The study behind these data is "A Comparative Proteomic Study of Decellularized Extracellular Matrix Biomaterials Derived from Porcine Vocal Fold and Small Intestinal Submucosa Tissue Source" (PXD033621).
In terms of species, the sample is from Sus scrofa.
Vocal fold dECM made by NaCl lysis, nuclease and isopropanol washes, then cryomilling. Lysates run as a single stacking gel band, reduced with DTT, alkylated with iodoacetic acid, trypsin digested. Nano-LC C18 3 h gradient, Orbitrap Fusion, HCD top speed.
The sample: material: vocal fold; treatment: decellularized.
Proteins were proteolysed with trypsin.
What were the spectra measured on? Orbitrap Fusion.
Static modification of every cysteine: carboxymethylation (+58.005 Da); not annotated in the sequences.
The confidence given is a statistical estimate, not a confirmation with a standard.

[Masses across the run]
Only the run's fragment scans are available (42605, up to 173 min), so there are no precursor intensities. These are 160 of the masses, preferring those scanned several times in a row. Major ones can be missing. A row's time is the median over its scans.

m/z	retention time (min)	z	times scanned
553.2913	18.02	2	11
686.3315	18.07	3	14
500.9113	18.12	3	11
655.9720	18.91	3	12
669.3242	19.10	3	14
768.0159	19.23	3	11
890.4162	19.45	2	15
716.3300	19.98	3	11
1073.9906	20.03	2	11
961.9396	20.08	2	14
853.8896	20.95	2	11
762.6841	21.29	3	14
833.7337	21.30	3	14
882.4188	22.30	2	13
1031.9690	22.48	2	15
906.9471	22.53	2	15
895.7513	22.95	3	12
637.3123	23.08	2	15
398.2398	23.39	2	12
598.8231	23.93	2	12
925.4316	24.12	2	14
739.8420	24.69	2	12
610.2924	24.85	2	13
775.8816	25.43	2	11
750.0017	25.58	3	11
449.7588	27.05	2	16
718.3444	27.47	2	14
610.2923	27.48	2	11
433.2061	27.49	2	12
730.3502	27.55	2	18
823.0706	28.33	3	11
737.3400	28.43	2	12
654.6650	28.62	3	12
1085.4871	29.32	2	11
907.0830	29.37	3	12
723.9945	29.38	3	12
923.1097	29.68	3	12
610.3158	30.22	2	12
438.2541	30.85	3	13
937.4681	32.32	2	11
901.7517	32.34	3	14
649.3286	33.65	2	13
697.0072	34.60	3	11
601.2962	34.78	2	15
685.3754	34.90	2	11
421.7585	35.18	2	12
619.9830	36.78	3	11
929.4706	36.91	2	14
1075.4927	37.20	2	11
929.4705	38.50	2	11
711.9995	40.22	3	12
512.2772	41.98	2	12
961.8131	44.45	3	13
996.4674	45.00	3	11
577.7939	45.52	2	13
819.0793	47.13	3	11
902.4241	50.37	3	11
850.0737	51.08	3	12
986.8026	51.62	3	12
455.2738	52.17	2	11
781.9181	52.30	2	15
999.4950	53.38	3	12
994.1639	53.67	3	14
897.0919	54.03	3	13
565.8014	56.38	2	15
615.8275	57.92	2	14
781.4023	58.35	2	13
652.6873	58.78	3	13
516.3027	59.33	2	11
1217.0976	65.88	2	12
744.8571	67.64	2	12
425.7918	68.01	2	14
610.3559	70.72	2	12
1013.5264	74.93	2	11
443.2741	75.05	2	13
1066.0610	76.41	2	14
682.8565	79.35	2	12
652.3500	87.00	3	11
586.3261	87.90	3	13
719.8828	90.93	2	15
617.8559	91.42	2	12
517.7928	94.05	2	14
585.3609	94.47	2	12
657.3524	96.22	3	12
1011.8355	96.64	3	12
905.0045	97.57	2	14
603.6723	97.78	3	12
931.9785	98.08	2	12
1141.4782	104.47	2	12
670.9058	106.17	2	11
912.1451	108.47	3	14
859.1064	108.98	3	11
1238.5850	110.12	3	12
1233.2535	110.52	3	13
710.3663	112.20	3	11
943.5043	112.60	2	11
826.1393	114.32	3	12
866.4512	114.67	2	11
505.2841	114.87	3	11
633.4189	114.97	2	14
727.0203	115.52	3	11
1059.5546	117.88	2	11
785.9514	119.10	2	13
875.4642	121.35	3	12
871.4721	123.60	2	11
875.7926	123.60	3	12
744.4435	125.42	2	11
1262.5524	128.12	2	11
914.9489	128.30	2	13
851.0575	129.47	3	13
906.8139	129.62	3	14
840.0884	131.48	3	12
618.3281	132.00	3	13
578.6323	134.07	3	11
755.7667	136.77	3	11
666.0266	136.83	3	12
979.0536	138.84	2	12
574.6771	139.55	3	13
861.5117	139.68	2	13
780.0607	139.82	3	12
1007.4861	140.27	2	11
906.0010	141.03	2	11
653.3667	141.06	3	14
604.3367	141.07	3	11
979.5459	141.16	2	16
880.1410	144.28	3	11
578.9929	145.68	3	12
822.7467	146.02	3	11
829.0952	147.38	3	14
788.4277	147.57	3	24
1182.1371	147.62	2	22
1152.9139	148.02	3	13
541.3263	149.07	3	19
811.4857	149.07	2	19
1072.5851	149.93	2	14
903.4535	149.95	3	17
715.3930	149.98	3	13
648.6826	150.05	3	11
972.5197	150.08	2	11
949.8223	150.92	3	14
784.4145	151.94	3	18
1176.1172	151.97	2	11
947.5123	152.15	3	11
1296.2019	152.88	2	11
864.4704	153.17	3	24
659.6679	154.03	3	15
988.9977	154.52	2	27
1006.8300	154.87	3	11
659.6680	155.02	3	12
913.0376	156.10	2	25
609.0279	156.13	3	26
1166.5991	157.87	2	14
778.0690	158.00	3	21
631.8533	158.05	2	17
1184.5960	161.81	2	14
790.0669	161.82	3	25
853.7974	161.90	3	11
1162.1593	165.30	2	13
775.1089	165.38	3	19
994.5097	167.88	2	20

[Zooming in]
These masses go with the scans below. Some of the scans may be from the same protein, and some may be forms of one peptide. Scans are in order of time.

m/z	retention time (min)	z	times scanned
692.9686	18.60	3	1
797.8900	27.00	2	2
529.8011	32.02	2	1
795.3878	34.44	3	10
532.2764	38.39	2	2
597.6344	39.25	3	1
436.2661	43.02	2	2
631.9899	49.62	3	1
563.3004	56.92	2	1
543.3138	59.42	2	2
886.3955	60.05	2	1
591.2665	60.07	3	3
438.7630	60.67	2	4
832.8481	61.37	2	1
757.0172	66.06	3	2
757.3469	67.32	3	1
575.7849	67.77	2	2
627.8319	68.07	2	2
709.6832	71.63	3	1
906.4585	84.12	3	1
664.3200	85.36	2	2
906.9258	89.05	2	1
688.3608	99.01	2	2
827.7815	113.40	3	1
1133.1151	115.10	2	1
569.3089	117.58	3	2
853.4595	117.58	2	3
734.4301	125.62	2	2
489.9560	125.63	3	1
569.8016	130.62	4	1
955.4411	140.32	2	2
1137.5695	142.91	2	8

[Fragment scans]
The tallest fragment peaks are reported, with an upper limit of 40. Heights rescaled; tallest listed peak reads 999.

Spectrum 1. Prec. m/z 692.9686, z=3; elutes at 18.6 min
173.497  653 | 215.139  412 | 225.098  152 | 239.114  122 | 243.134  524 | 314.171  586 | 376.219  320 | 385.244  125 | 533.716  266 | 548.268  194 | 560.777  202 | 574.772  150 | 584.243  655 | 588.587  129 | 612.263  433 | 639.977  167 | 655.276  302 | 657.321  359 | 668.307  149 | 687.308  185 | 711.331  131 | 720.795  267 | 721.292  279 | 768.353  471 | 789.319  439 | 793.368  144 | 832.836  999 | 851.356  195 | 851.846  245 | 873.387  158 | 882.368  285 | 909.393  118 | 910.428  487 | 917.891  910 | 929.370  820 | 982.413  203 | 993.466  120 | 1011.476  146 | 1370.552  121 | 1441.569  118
Best match: LEAVSHASDTHCGYGDSAAK 99%
Peak identities: 376.219 -> y4; 548.268 -> y6 +GD; 711.331 -> y7 +Y; 768.353 -> y8 +G; 929.370 -> y9 +C; 533.716 -> y10++ +H; 584.243 -> y11++ +T; 720.795 -> y14++ +ASD; 789.319 -> y15++ +H; 832.836 -> y16++ +S; 882.368 -> y17++ +V; 917.891 -> y18++ +A; 612.263 -> y18+++; 982.413 -> y19++ +E; 243.134 -> b2 +LE; 314.171 -> b3 +A; 910.428 -> b9; 1011.476 -> b10 +T; 574.772 -> b11++ +H; 655.276 -> b12++ +C; 993.466 -> b10-H2O; 215.139 -> a2; 225.098 -> SH internal; 239.114 -> TH internal; 721.292 -> y14++ iso1

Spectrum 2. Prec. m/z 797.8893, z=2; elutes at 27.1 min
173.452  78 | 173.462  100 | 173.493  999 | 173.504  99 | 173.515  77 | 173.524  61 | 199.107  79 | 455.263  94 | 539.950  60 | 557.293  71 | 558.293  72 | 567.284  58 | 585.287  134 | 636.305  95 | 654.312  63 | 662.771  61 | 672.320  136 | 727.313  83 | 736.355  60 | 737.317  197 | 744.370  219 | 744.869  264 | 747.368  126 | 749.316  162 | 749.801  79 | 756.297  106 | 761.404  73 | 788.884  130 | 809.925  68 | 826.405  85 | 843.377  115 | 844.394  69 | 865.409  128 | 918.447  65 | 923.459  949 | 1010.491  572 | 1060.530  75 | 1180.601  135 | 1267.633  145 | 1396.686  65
Best match: TPESGLSPGGAGEGPGPK 90%
Peak identities: 455.263 -> y5; 923.459 -> y11; 1010.491 -> y12 +S; 1180.601 -> y14 +GL; 1267.633 -> y15 +S; 1396.686 -> y16 +E; 747.368 -> y17++ +P; 199.107 -> b2 +TP; 585.287 -> b6; 672.320 -> b7 +S; 826.405 -> b9 +PG; 567.284 -> b6-H2O; 654.312 -> b7-H2O; 865.409 -> b10-H2O; 557.293 -> a6; 788.884 -> precursor-H2O++

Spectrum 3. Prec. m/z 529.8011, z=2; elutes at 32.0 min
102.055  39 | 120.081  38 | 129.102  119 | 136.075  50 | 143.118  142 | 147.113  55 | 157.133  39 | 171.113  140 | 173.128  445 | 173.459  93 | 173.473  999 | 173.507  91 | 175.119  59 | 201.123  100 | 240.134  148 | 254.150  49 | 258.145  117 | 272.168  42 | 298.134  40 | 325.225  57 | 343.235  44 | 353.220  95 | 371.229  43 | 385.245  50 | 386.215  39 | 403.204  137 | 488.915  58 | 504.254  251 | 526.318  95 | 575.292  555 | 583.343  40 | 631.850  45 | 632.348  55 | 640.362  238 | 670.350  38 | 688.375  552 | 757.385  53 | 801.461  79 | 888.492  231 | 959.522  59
Best match: VASILATGGNR 99%
Peak identities: 175.119 -> y1 +R; 403.204 -> y4 +GGN; 504.254 -> y5 +T; 575.292 -> y6 +A; 688.375 -> y7 +L; 801.461 -> y8 +I; 888.492 -> y9 +S; 959.522 -> y10 +A; 171.113 -> b2 +VA; 258.145 -> b3 +S; 371.229 -> b4 +I; 240.134 -> b3-H2O; 353.220 -> b4-H2O; 143.118 -> a2; 343.235 -> a4; 173.128 -> SI-CO internal; 201.123 -> SI internal; 385.245 -> ASIL internal

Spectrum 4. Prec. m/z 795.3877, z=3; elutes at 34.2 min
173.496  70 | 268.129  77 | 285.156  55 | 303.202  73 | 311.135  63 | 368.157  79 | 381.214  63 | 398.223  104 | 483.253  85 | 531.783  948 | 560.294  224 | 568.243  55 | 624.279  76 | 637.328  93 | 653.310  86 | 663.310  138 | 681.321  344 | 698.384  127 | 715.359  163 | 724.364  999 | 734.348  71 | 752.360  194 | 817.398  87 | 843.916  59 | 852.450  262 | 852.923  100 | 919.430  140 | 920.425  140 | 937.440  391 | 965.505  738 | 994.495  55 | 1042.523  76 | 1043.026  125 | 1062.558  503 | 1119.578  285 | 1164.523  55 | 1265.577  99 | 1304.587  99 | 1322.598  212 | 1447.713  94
Best match: no confident match

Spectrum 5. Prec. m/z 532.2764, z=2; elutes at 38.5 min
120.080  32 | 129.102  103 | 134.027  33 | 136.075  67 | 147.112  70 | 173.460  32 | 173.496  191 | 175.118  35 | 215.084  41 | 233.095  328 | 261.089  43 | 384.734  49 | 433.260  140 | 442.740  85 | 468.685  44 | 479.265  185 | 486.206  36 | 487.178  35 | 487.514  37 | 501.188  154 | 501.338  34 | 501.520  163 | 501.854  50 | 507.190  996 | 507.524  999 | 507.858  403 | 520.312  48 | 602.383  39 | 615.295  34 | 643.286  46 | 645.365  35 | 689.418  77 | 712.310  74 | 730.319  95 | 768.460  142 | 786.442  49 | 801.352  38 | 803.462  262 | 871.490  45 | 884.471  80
Best match: CVNSTLQIK 99%
Peak identities: 147.112 -> y1 +K; 501.338 -> y4 +LQI; 602.383 -> y5 +T; 689.418 -> y6 +S; 803.462 -> y7 +N; 261.089 -> b2 +CV; 129.102 -> y1-H2O; 134.027 -> a1; 233.095 -> a2

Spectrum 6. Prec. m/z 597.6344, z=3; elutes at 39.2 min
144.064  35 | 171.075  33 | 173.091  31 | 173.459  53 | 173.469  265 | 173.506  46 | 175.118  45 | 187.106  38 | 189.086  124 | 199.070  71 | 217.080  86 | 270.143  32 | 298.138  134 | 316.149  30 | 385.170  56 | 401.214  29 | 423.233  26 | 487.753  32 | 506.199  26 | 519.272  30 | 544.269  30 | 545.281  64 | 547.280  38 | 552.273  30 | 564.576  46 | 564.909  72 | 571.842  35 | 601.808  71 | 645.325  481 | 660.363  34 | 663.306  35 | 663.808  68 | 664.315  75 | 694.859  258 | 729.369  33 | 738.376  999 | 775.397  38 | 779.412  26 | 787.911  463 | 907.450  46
Best match: DTVSVSVEEGRENTLR 99%
Peak identities: 175.118 -> y1 +R; 423.233 -> y7++; 487.753 -> y8++ +E; 552.273 -> y9++ +E; 601.808 -> y10++ +V; 645.325 -> y11++ +S; 694.859 -> y12++ +V; 738.376 -> y13++ +S; 787.911 -> y14++ +V; 217.080 -> b2 +DT; 316.149 -> b3 +V; 729.369 -> y13-H2O++; 199.070 -> b2-H2O; 298.138 -> b3-H2O; 385.170 -> b4-H2O; 189.086 -> a2; 187.106 -> VS internal

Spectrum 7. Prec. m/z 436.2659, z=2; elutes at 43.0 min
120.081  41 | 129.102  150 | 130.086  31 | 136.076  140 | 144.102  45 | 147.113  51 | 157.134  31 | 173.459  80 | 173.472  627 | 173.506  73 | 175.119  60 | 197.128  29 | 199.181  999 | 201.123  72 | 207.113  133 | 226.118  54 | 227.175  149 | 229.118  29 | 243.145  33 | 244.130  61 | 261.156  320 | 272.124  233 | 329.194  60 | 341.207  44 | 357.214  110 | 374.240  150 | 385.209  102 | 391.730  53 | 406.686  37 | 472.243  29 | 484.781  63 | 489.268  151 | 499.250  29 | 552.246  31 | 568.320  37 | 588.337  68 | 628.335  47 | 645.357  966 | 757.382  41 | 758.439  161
Best match: IIGVDINK 99%
Peak identities: 147.113 -> y1 +K; 261.156 -> y2 +N; 374.240 -> y3 +I; 489.268 -> y4 +D; 588.337 -> y5 +V; 645.357 -> y6 +G; 758.439 -> y7 +I; 227.175 -> b2 +II; 129.102 -> y1-H2O; 130.086 -> y1-NH3; 243.145 -> y2-H2O; 244.130 -> y2-NH3; 357.214 -> y3-NH3; 472.243 -> y4-NH3; 628.335 -> y6-NH3; 199.181 -> a2; 201.123 -> DI-CO internal; 229.118 -> DI internal; 272.124 -> GVD internal; 385.209 -> IGVD internal

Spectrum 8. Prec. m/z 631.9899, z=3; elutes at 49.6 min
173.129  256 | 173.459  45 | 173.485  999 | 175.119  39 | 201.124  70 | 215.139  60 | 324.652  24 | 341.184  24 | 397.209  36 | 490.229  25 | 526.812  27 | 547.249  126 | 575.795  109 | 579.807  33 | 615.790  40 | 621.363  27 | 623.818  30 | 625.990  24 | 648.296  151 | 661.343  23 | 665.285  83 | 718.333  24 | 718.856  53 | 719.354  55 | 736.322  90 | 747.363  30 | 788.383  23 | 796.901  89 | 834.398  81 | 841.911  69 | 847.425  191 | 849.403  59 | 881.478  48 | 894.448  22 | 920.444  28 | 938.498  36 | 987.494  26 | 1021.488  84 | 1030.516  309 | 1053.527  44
Best match: SLTGVDYKPVSVTGAEDR 99%
Peak identities: 175.119 -> y1 +R; 490.229 -> y4 +AED; 547.249 -> y5 +G; 648.296 -> y6 +T; 324.652 -> y6++; 747.363 -> y7 +V; 834.398 -> y8 +S; 1030.516 -> y10 +PV; 579.807 -> y11++ +K; 661.343 -> y12++ +Y; 718.856 -> y13++ +D; 796.901 -> y15++ +GV; 847.425 -> y16++ +T; 201.124 -> b2 +SL; 788.383 -> y15-NH3++; 341.184 -> b4-H2O; 173.129 -> a2; 625.990 -> precursor-H2O+++; 215.139 -> LT internal; 719.354 -> y13++ iso1

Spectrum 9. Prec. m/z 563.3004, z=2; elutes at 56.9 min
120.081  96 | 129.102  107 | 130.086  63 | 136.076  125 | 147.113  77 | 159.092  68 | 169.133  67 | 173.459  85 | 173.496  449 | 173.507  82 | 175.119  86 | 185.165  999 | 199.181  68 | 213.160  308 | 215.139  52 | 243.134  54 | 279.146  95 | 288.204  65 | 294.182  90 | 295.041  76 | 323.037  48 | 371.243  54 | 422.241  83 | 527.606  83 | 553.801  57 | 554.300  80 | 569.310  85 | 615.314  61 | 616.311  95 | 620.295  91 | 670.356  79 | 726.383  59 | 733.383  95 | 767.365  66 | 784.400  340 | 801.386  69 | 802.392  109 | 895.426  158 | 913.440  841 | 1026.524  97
Best match: VIENTFQFK 99%
Peak identities: 147.113 -> y1 +K; 294.182 -> y2 +F; 422.241 -> y3 +Q; 569.310 -> y4 +F; 670.356 -> y5 +T; 784.400 -> y6 +N; 913.440 -> y7 +E; 1026.524 -> y8 +I; 213.160 -> b2 +VI; 129.102 -> y1-H2O; 130.086 -> y1-NH3; 767.365 -> y6-NH3; 895.426 -> y7-H2O; 185.165 -> a2; 554.300 -> precursor-H2O++; 215.139 -> IE-CO internal; 243.134 -> IE internal; 120.081 -> immonium F

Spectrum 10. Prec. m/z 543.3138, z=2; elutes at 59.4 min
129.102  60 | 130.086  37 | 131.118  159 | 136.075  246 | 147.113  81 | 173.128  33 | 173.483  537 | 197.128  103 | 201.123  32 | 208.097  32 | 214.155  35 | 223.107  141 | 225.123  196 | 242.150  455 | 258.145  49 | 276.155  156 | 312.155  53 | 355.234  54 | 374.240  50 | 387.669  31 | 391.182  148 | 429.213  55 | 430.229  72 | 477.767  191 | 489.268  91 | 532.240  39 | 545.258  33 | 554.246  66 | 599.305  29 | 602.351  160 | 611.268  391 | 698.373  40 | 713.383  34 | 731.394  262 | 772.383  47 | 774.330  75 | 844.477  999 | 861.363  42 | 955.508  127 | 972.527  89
Best match: LQDELLLNK 99%
Peak identities: 147.113 -> y1 +K; 374.240 -> y3 +LN; 844.477 -> y7; 972.527 -> y8 +Q; 242.150 -> b2 +LQ; 599.305 -> b5 +DEL; 129.102 -> y1-H2O; 130.086 -> y1-NH3; 955.508 -> y8-NH3; 477.767 -> y8-H2O++; 225.123 -> b2-NH3; 214.155 -> a2

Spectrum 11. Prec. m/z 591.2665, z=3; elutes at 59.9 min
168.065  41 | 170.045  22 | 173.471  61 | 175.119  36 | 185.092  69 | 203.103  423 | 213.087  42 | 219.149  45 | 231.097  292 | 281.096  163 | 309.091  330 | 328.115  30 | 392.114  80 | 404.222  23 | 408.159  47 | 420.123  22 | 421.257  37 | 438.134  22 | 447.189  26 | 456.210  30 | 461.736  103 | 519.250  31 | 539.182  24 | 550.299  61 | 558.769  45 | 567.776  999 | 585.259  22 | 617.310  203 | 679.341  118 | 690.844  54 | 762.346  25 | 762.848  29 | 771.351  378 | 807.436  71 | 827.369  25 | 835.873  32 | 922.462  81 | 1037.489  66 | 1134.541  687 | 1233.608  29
Best match: TECFVPDDKEEFVR 99%
Peak identities: 175.119 -> y1 +R; 421.257 -> y3 +FV; 550.299 -> y4 +E; 679.341 -> y5 +E; 807.436 -> y6 +K; 404.222 -> y6++; 922.462 -> y7 +D; 461.736 -> y7++; 1037.489 -> y8 +D; 519.250 -> y8++; 1134.541 -> y9 +P; 567.776 -> y9++; 1233.608 -> y10 +V; 617.310 -> y10++; 690.844 -> y11++ +F; 771.351 -> y12++ +C; 835.873 -> y13++ +E; 231.097 -> b2 +TE; 392.114 -> b3 +C; 539.182 -> b4 +F; 558.769 -> y9-H2O++; 762.346 -> y12-H2O++; 213.087 -> b2-H2O; 203.103 -> a2; 585.259 -> precursor-H2O+++; 281.096 -> CF-CO internal; 309.091 -> CF internal; 328.115 -> PDD internal; 408.159 -> CFV internal; 420.123 -> ECF-H2O internal; 438.134 -> ECF internal; 456.210 -> PDDK internal; 762.848 -> y12-H2O++ iso1

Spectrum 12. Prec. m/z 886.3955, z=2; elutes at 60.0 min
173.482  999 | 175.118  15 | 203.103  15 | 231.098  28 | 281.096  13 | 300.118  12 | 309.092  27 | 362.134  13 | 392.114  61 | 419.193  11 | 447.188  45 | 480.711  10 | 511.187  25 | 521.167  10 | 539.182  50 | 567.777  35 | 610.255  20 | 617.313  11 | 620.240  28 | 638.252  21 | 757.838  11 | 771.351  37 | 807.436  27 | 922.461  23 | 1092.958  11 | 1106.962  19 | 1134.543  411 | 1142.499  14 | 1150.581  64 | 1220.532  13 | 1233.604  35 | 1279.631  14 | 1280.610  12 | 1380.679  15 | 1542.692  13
The same neutral mass as scan 11, in a different charge state and at about the same time. Shared peaks include that scan's y1, y6, y7, y9, y9++, y10, y10++ and y12++.
Best match: TECFVPDDKEEFVR 99%
Peak identities: 175.118 -> y1 +R; 807.436 -> y6; 922.461 -> y7 +D; 1134.543 -> y9 +PD; 567.777 -> y9++; 1233.604 -> y10 +V; 617.313 -> y10++; 1380.679 -> y11 +F; 771.351 -> y12++ +C; 231.098 -> b2 +TE; 392.114 -> b3 +C; 539.182 -> b4 +F; 638.252 -> b5 +V; 521.167 -> b4-H2O; 620.240 -> b5-H2O; 203.103 -> a2; 511.187 -> a4; 610.255 -> a5

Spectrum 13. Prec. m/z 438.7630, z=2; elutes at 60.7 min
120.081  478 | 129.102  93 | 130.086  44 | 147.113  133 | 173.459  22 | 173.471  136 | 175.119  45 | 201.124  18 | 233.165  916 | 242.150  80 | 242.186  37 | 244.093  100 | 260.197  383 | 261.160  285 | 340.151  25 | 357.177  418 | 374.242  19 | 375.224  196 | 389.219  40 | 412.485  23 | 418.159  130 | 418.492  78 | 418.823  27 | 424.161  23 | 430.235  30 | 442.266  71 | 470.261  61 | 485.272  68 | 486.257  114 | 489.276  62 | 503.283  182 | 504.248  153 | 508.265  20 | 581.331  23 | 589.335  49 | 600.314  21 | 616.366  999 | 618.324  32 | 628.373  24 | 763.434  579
Best match: IFLQDIK 90%
Peak identities: 147.113 -> y1 +K; 260.197 -> y2 +I; 375.224 -> y3 +D; 503.283 -> y4 +Q; 616.366 -> y5 +L; 763.434 -> y6 +F; 261.160 -> b2 +IF; 374.242 -> b3 +L; 129.102 -> y1-H2O; 130.086 -> y1-NH3; 242.186 -> y2-H2O; 486.257 -> y4-NH3; 485.272 -> b4-NH3; 233.165 -> a2; 242.150 -> LQ internal; 244.093 -> QD internal; 357.177 -> LQD internal; 389.219 -> FLQ internal; 470.261 -> LQDI internal; 504.248 -> FLQD internal; 120.081 -> immonium F

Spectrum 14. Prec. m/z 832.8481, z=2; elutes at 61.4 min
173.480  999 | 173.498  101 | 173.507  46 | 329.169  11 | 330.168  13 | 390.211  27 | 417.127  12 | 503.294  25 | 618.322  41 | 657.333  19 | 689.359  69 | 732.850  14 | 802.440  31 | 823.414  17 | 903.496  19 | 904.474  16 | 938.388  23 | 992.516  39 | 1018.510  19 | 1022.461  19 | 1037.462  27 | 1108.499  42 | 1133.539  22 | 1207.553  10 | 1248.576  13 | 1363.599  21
Best match: DGEDDDDTIADITNR 99%
Peak identities: 390.211 -> y3 +TNR; 503.294 -> y4 +I; 618.322 -> y5 +D; 689.359 -> y6 +A; 802.440 -> y7 +I; 903.496 -> y8 +T; 1018.510 -> y9 +D; 1133.539 -> y10 +D; 1248.576 -> y11 +D; 1363.599 -> y12 +D; 417.127 -> b4

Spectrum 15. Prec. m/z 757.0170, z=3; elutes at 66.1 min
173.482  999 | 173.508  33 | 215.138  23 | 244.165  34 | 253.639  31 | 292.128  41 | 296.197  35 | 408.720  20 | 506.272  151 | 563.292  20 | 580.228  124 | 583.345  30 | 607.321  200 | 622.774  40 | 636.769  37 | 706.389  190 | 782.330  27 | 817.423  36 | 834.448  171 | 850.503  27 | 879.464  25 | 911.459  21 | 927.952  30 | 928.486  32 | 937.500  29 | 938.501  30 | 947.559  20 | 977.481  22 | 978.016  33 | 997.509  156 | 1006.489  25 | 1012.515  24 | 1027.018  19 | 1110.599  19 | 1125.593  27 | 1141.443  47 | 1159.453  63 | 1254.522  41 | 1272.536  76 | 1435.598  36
Best match: CPNSYVHANDIYQVTPAYR 90%
Peak identities: 506.272 -> y4; 253.639 -> y4++; 607.321 -> y5 +T; 706.389 -> y6 +V; 834.448 -> y7 +Q; 997.509 -> y8 +Y; 1110.599 -> y9 +I; 1159.453 -> b10; 580.228 -> b10++; 1272.536 -> b11 +I; 636.769 -> b11++; 1435.598 -> b12 +Y; 782.330 -> b13++ +Q; 817.423 -> y7-NH3; 408.720 -> y7-H2O++; 1141.443 -> b10-H2O; 1254.522 -> b11-H2O; 292.128 -> YQ internal

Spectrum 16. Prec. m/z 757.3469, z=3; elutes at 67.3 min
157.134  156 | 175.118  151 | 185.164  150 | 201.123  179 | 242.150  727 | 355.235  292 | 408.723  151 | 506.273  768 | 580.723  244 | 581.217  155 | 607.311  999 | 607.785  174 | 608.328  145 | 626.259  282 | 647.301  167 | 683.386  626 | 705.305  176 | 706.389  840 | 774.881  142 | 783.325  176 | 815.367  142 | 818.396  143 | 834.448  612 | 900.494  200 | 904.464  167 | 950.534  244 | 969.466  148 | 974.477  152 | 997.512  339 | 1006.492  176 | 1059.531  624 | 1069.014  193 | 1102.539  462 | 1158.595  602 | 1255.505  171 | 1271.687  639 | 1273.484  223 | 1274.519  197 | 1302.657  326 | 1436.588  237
Compared with scan 15, this peptide measures about 0.99 Da heavier. Shared peaks include scan 15's y4, y5, y6, y7 and y8. Shifted by that mass, divided by the ion's charge: that scan's b10++ to 580.723, b12 to 1436.588.
Best match: CPNSYVHAN[Deamidated]DIYQVTPAYR 80%; or CPN[Deamidated]SYVHANDIYQVTPAYR 10%
The peaks do not settle the modification site.
Peak identities for the leading candidate: 175.118 -> y1 +R; 506.273 -> y4 +PAY; 607.311 -> y5 +T; 706.389 -> y6 +V; 834.448 -> y7 +Q; 997.512 -> y8 +Y; 774.881 -> y13++; 1006.492 -> y17++; 580.723 -> b10++; 1436.588 -> b12 +IY; 408.723 -> y7-H2O++; 1255.505 -> b11-H2O

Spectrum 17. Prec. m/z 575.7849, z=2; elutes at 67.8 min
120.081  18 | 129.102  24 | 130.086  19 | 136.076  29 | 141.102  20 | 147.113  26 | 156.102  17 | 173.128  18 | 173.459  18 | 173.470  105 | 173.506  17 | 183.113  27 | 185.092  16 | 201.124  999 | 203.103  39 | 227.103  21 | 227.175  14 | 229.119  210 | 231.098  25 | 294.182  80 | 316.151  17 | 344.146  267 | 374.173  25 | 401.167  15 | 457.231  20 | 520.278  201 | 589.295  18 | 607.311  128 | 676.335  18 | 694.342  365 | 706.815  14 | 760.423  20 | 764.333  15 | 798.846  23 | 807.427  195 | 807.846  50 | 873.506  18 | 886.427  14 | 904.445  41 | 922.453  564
Best match: DIDLSSPEFK 99%
Peak identities: 147.113 -> y1 +K; 294.182 -> y2 +F; 520.278 -> y4 +PE; 607.311 -> y5 +S; 694.342 -> y6 +S; 807.427 -> y7 +L; 922.453 -> y8 +D; 229.119 -> b2 +DI; 344.146 -> b3 +D; 457.231 -> b4 +L; 129.102 -> y1-H2O; 130.086 -> y1-NH3; 589.295 -> y5-H2O; 676.335 -> y6-H2O; 904.445 -> y8-H2O; 201.124 -> a2; 316.151 -> a3; 185.092 -> SP internal; 227.103 -> PE internal; 374.173 -> PEF internal; 401.167 -> SSPE internal; 120.081 -> immonium F

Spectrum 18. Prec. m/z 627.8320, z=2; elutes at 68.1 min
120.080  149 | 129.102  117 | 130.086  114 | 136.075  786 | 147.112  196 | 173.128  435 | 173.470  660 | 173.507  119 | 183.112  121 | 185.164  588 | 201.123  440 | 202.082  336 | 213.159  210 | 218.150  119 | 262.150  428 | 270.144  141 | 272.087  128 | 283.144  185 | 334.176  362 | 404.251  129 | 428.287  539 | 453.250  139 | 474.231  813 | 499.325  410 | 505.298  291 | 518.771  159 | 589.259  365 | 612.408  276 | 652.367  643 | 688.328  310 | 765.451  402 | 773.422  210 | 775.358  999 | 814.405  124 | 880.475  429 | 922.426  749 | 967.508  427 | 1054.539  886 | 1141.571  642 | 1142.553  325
Best match: LSSSDLFTSAVK 99%
Peak identities: 147.112 -> y1 +K; 404.251 -> y4 +SAV; 505.298 -> y5 +T; 652.367 -> y6 +F; 765.451 -> y7 +L; 880.475 -> y8 +D; 967.508 -> y9 +S; 1054.539 -> y10 +S; 1141.571 -> y11 +S; 201.123 -> b2 +LS; 129.102 -> y1-H2O; 130.086 -> y1-NH3; 518.771 -> y10-H2O++; 183.112 -> b2-H2O; 270.144 -> b3-H2O; 173.128 -> a2; 120.080 -> immonium F

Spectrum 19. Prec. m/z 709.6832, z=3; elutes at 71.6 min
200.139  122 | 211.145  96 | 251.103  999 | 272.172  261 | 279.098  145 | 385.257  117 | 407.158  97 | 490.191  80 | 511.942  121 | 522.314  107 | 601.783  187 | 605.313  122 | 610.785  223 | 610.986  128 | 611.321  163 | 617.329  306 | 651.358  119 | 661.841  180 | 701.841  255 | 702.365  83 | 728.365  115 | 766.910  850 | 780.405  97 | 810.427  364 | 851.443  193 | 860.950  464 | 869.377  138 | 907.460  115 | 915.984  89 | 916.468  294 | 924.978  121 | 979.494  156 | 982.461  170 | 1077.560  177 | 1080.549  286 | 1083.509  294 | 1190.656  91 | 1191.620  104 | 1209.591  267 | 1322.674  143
Best match: DYQTSPLLETQAEEHLPR 99%
Peak identities: 272.172 -> y2 +PR; 385.257 -> y3 +L; 522.314 -> y4 +H; 651.358 -> y5 +E; 780.405 -> y6 +E; 851.443 -> y7 +A; 979.494 -> y8 +Q; 1080.549 -> y9 +T; 1209.591 -> y10 +E; 1322.674 -> y11 +L; 661.841 -> y11++; 766.910 -> y13++ +PL; 810.427 -> y14++ +S; 860.950 -> y15++ +T; 924.978 -> y16++ +Q; 279.098 -> b2 +DY; 407.158 -> b3 +Q; 916.468 -> y16-NH3++; 490.191 -> b4-H2O; 251.103 -> a2; 211.145 -> PL internal

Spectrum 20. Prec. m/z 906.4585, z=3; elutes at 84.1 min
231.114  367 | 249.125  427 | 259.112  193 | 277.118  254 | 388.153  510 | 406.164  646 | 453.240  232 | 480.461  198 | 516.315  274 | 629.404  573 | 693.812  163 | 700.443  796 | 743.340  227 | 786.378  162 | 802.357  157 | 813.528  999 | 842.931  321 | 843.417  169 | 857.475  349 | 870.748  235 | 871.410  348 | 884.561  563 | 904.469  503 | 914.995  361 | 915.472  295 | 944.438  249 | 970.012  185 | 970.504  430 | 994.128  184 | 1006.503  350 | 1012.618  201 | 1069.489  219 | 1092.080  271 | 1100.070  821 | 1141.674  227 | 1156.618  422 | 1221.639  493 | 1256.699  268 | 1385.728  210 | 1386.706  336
Best match: EFEINQQN[Deamidated]SKIEDEQALALQLQK 95%
Peak identities: 516.315 -> y4; 629.404 -> y5 +L; 700.443 -> y6 +A; 813.528 -> y7 +L; 884.561 -> y8 +A; 1012.618 -> y9 +Q; 1141.674 -> y10 +E; 1256.699 -> y11 +D; 1385.728 -> y12 +E; 857.475 -> y15++ +SKI; 914.995 -> y16++ +N[Deamidated]; 1100.070 -> y19++ +NQQ; 1156.618 -> y20++ +I; 277.118 -> b2 +EF; 406.164 -> b3 +E; 970.012 -> y17-H2O++; 970.504 -> y17-NH3++; 259.112 -> b2-H2O; 388.153 -> b3-H2O; 743.340 -> b6-H2O; 871.410 -> b7-H2O; 944.438 -> b16-NH3++; 249.125 -> a2

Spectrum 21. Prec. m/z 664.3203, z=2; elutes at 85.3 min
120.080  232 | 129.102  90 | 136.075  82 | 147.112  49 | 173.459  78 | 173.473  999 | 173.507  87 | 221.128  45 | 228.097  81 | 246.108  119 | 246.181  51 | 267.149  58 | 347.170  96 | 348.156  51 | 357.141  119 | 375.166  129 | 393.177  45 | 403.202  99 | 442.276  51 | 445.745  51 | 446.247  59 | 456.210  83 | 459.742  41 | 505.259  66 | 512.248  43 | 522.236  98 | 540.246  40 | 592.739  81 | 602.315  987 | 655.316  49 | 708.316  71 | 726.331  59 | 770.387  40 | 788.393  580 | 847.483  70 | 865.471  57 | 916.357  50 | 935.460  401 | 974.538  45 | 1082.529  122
Best match: SGTFFWPGSDVK 99%
Peak identities: 147.112 -> y1 +K; 246.181 -> y2 +V; 505.259 -> y5 +GSD; 602.315 -> y6 +P; 788.393 -> y7 +W; 935.460 -> y8 +F; 1082.529 -> y9 +F; 246.108 -> b3 +SGT; 393.177 -> b4 +F; 540.246 -> b5 +F; 726.331 -> b6 +W; 129.102 -> y1-H2O; 770.387 -> y7-H2O; 228.097 -> b3-H2O; 375.166 -> b4-H2O; 522.236 -> b5-H2O; 708.316 -> b6-H2O; 512.248 -> a5; 655.316 -> precursor-H2O++; 357.141 -> PGSD internal; 456.210 -> PGSDV internal; 120.080 -> immonium F

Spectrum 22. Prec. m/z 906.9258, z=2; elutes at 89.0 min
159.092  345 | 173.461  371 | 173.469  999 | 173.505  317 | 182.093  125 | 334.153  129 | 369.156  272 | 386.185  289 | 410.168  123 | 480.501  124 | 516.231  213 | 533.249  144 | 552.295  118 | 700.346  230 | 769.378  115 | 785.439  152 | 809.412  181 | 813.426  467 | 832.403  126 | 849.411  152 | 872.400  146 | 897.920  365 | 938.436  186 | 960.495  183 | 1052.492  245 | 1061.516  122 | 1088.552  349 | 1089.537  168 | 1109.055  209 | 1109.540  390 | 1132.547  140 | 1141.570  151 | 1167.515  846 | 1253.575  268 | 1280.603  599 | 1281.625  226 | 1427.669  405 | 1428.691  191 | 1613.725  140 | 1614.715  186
Best match: QAWFIDNEEQEYIK 99%
Peak identities: 552.295 -> y4; 809.412 -> y6 +EQ; 938.436 -> y7 +E; 1052.492 -> y8 +N; 1167.515 -> y9 +D; 1280.603 -> y10 +I; 1427.669 -> y11 +F; 1613.725 -> y12 +W; 386.185 -> b3 +QAW; 533.249 -> b4 +F; 182.093 -> b2-H2O; 369.156 -> b3-NH3; 516.231 -> b4-NH3; 897.920 -> precursor-H2O++; 334.153 -> WF internal; 159.092 -> immonium W; 1614.715 -> y12 iso1

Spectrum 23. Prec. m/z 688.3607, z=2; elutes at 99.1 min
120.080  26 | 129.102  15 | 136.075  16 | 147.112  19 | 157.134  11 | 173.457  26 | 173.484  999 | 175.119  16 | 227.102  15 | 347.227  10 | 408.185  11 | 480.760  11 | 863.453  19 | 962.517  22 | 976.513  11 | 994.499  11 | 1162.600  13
Best match: VNEAVECLLSLK 90%
Peak identities: 147.112 -> y1 +K; 347.227 -> y3 +SL; 863.453 -> y7; 962.517 -> y8 +V; 1162.600 -> y10 +EA; 129.102 -> y1-H2O

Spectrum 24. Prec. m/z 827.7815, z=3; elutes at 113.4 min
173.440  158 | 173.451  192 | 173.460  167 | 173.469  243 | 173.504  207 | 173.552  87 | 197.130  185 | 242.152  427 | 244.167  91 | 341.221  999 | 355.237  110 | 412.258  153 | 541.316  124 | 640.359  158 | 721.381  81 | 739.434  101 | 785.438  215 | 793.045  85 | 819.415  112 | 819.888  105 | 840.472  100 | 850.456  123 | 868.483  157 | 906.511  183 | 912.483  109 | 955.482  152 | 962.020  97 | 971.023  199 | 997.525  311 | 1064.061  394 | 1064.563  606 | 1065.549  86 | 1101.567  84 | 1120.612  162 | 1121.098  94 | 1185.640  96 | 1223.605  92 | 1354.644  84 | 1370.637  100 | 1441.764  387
Best match: AAVLWELEKPFSIEEVEVAPPK 99%
Peak identities: 244.167 -> y2 +PK; 341.221 -> y3 +P; 412.258 -> y4 +A; 739.434 -> y7 +VEV; 868.483 -> y8 +E; 997.525 -> y9 +E; 1441.764 -> y13; 721.381 -> y13++; 785.438 -> y14++ +K; 906.511 -> y16++ +LE; 971.023 -> y17++ +E; 1064.061 -> y18++ +W; 1120.612 -> y19++ +L; 242.152 -> b3 +AAV; 355.237 -> b4 +L; 541.316 -> b5 +W; 912.483 -> b8 +ELE; 962.020 -> y17-H2O++; 1064.563 -> y18++ iso1

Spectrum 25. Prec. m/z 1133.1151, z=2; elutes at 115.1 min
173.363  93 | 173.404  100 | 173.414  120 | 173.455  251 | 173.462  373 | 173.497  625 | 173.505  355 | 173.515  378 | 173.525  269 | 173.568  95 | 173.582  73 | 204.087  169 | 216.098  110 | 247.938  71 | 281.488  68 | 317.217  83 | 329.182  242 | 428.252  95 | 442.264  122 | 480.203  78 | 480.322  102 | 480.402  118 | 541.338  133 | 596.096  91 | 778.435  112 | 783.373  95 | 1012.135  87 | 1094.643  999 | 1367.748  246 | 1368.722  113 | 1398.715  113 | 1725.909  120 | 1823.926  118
Best match: SQLIVVEEGSEPPELIEVLGK 90%
Peak identities: 317.217 -> y3 +LGK; 1094.643 -> y10; 1367.748 -> y13 +GSE; 216.098 -> b2 +SQ; 329.182 -> b3 +L; 442.264 -> b4 +I; 541.338 -> b5 +V

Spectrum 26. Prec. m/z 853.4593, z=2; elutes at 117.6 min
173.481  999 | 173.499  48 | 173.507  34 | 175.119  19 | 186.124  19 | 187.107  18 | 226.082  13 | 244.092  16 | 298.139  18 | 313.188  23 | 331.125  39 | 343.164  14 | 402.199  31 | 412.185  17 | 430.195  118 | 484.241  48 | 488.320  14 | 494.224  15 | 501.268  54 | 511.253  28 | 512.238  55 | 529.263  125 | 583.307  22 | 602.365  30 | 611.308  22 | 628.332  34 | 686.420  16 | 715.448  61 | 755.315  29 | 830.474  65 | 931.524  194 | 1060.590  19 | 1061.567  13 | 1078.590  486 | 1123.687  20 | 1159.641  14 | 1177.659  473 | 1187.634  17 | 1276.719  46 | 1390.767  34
Best match: VSENVVFTDINSILR 99%
Peak identities: 175.119 -> y1 +R; 488.320 -> y4 +SIL; 602.365 -> y5 +N; 715.448 -> y6 +I; 830.474 -> y7 +D; 931.524 -> y8 +T; 1078.590 -> y9 +F; 1177.659 -> y10 +V; 1276.719 -> y11 +V; 1390.767 -> y12 +N; 187.107 -> b2 +VS; 430.195 -> b4 +EN; 529.263 -> b5 +V; 628.332 -> b6 +V; 1060.590 -> y9-H2O; 1061.567 -> y9-NH3; 1159.641 -> y10-H2O; 298.139 -> b3-H2O; 412.185 -> b4-H2O; 511.253 -> b5-H2O; 512.238 -> b5-NH3; 611.308 -> b6-NH3; 402.199 -> a4; 501.268 -> a5; 226.082 -> EN-H2O internal; 244.092 -> EN internal; 313.188 -> NVV internal; 331.125 -> SEN internal; 343.164 -> ENV internal

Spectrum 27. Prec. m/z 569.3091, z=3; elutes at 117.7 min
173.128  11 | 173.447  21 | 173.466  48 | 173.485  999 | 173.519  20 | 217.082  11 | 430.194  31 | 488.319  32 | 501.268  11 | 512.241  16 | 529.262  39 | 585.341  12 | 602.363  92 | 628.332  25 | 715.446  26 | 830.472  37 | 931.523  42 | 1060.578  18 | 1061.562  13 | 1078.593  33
The same neutral mass as scan 26, in a different charge state and at about the same time. Recurring here: scan 26's b5, b6, y4, y5, y6, y7, y8 and y9.
Best match: VSENVVFTDINSILR 99%
Peak identities: 488.319 -> y4; 602.363 -> y5 +N; 715.446 -> y6 +I; 830.472 -> y7 +D; 931.523 -> y8 +T; 1078.593 -> y9 +F; 430.194 -> b4; 529.262 -> b5 +V; 628.332 -> b6 +V; 585.341 -> y5-NH3; 1060.578 -> y9-H2O; 1061.562 -> y9-NH3; 512.241 -> b5-NH3; 501.268 -> a5

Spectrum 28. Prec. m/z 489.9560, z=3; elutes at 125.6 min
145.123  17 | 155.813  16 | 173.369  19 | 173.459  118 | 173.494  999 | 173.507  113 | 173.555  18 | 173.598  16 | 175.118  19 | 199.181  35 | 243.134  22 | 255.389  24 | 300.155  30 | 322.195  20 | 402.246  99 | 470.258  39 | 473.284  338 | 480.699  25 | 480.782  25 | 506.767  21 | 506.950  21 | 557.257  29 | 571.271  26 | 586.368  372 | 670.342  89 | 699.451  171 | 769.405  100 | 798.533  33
Best match: VGIEAAEVLLANLR 99%
Peak identities: 175.118 -> y1 +R; 402.246 -> y3 +NL; 473.284 -> y4 +A; 586.368 -> y5 +L; 699.451 -> y6 +L; 470.258 -> b5; 670.342 -> b7 +AE; 769.405 -> b8 +V; 243.134 -> IE internal; 300.155 -> GIE internal

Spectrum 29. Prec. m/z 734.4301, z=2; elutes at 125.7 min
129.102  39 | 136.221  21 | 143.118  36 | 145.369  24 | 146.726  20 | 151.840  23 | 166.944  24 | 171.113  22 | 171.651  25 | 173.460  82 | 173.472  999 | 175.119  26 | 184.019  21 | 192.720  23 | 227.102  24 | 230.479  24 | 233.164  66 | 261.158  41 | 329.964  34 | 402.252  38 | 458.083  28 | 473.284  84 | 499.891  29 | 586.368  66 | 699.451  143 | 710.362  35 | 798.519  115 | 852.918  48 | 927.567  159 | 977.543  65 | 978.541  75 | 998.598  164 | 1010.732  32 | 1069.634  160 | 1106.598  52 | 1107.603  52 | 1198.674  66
Same neutral mass as scan 28, in a different charge state and at about the same time. Shared peaks include scan 28's y1, y3, y4, y5 and y6.
Best match: VGIEAAEVLLANLR 99%
Peak identities: 175.119 -> y1 +R; 402.252 -> y3 +NL; 473.284 -> y4 +A; 586.368 -> y5 +L; 699.451 -> y6 +L; 798.519 -> y7 +V; 927.567 -> y8 +E; 998.598 -> y9 +A; 1069.634 -> y10 +A; 1198.674 -> y11 +E; 129.102 -> a2

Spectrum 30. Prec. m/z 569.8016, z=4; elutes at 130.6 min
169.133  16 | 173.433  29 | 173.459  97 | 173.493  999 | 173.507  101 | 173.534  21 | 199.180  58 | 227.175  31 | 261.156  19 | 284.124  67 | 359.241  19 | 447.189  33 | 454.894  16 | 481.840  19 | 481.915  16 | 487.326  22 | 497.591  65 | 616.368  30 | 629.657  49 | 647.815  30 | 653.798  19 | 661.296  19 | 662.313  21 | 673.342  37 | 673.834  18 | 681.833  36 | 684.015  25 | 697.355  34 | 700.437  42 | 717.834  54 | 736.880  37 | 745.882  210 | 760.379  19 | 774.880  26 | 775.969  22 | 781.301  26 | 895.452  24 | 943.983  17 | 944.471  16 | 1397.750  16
Best match: LLYPADIPVGNDQLLEILNK, carrying a calcium ion in place of two protons (+37.947 Da) at an undetermined site 90%
Peak identities: 261.156 -> y2 +NK; 487.326 -> y4 +IL; 616.368 -> y5 +E; 647.815 -> y11++; 697.355 -> y12++ +V; 745.882 -> y13++ +P; 895.452 -> y16++ +ADI; 943.983 -> y17++ +P; 227.175 -> b2 +LL; 736.880 -> y13-H2O++; 199.180 -> a2; 284.124 -> PAD internal; 447.189 -> YPAD internal

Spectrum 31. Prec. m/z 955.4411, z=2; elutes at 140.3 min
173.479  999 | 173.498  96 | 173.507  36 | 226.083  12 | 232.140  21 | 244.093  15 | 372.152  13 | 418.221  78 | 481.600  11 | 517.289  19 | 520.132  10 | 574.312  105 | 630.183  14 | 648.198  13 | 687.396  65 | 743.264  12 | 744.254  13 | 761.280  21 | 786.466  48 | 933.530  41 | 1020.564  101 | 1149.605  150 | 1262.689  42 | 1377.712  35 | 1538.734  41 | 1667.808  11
Best match: GANECDIESFVLGVWGR 99%
Peak identities: 232.140 -> y2 +GR; 418.221 -> y3 +W; 517.289 -> y4 +V; 574.312 -> y5 +G; 687.396 -> y6 +L; 786.466 -> y7 +V; 933.530 -> y8 +F; 1020.564 -> y9 +S; 1149.605 -> y10 +E; 1262.689 -> y11 +I; 1377.712 -> y12 +D; 1538.734 -> y13 +C; 372.152 -> b4; 648.198 -> b6 +CD; 761.280 -> b7 +I; 226.083 -> b3-NH3; 630.183 -> b6-H2O; 743.264 -> b7-H2O; 744.254 -> b7-NH3; 244.093 -> NE internal; 520.132 -> NECD internal

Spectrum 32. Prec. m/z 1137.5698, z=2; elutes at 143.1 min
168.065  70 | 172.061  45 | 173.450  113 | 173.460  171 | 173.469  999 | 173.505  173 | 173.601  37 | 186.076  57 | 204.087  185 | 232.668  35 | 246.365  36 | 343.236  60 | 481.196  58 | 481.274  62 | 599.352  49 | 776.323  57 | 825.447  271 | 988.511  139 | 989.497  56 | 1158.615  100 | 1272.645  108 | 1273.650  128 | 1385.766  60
Best match: DGTVLCELINGLYPEGQAPVK 90%
Peak identities: 343.236 -> y3 +PVK; 599.352 -> y6 +GQA; 825.447 -> y8 +PE; 988.511 -> y9 +Y; 1158.615 -> y11 +GL; 1272.645 -> y12 +N; 1385.766 -> y13 +I; 776.323 -> b7; 1273.650 -> y12 iso1

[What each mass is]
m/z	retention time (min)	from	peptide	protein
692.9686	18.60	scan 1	LEAVSHASDTHCGYGDSAAK	Adenylyl cyclase-associated protein (A0A480VUQ3)
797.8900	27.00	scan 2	TPESGLSPGGAGEGPGPK	EPRS1
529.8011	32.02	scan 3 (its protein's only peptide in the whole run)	VASILATGGNR	GHITM (rests on one peptide)
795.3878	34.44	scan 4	not assigned	-
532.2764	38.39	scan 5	CVNSTLQIK	Adenylyl cyclase-associated protein (A0A480VUQ3)
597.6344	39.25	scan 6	DTVSVSVEEGRENTLR	EPRS1
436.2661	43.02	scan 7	IIGVDINK	ADH1C
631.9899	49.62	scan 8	SLTGVDYKPVSVTGAEDR	EPRS1
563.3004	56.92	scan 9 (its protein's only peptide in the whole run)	VIENTFQFK	B4GALNT2 (rests on one peptide)
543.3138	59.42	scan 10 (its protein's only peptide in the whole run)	LQDELLLNK	PPFIA3 (rests on one peptide)
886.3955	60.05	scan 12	TECFVPDDKEEFVR	Myosin-6 (A0A8D1Y1Z4)
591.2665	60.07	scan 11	TECFVPDDKEEFVR	Myosin-6 (A0A8D1Y1Z4)
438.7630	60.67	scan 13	IFLQDIK	-
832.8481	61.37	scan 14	DGEDDDDTIADITNR	SCIN
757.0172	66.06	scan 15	CPNSYVHANDIYQVTPAYR	Tubulointerstitial nephritis antigen-like isoform 1 (A0A480Z722)
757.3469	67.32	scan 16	CPNSYVHAN[Deamidated]DIYQVTPAYR (site uncertain)	Tubulointerstitial nephritis antigen-like isoform 1 (A0A480Z722)
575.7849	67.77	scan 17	DIDLSSPEFK	AHNAK
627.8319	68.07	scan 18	LSSSDLFTSAVK	EPRS1
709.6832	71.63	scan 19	DYQTSPLLETQAEEHLPR	SCIN
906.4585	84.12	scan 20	EFEINQQN[Deamidated]SKIEDEQALALQLQK	Myosin-6 (A0A8D1Y1Z4)
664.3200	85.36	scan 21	SGTFFWPGSDVK	ENPP1
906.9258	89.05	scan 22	QAWFIDNEEQEYIK	ANXA1
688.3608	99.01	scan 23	VNEAVECLLSLK	EPRS1
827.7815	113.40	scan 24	AAVLWELEKPFSIEEVEVAPPK	ADH1C
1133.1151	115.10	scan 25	SQLIVVEEGSEPPELIEVLGK	SCIN
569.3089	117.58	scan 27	VSENVVFTDINSILR	EPRS1
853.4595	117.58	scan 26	VSENVVFTDINSILR	EPRS1
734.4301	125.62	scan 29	VGIEAAEVLLANLR	RTCA
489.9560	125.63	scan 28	VGIEAAEVLLANLR	RTCA
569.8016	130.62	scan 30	LLYPADIPVGNDQLLEILNK with a calcium ion in place of two protons (+37.947 Da) (unlocalised)	POSTN
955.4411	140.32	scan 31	GANECDIESFVLGVWGR	Tubulointerstitial nephritis antigen-like isoform 1 (A0A480Z722)
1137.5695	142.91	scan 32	DGTVLCELINGLYPEGQAPVK	TAGLN2

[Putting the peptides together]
- Scans 1 and 5: 2 peptides of Adenylyl cyclase-associated protein (A0A480VUQ3). These scans cover residues 18-37 and 356-364 of its 475 residues.
- Scans 2, 6, 8, 18, 23, 26 and 27: 6 peptides of Bifunctional glutamate/proline--tRNA ligase (EPRS1, A0A8D1MZQ5). These scans cover residues 51-81, 114-125, 882-893, 976-993 and 1024-1041 of its 1544 residues.
- Scans 7 and 24: 2 peptides of alcohol dehydrogenase (ADH1C, A0A5G2QDU0). These scans cover residues 25-46 and 233-240 of its 388 residues.
- Scans 11, 12 and 20: 2 peptides of Myosin-6 (LOC100736765, A0A8D1Y1Z4). These scans cover residues 35-48 and 1086-1108 of its 1998 residues.
- Scans 14, 19 and 25: 3 peptides of Scinderin (SCIN, A0A8D0I3T1). These scans cover residues 206-226, 232-246 and 598-615 of its 715 residues.
- Scans 15, 16 and 31: 2 peptides of Tubulointerstitial nephritis antigen-like isoform 1 (A0A480Z722). These scans cover residues 327-345 and 442-458 of its 467 residues.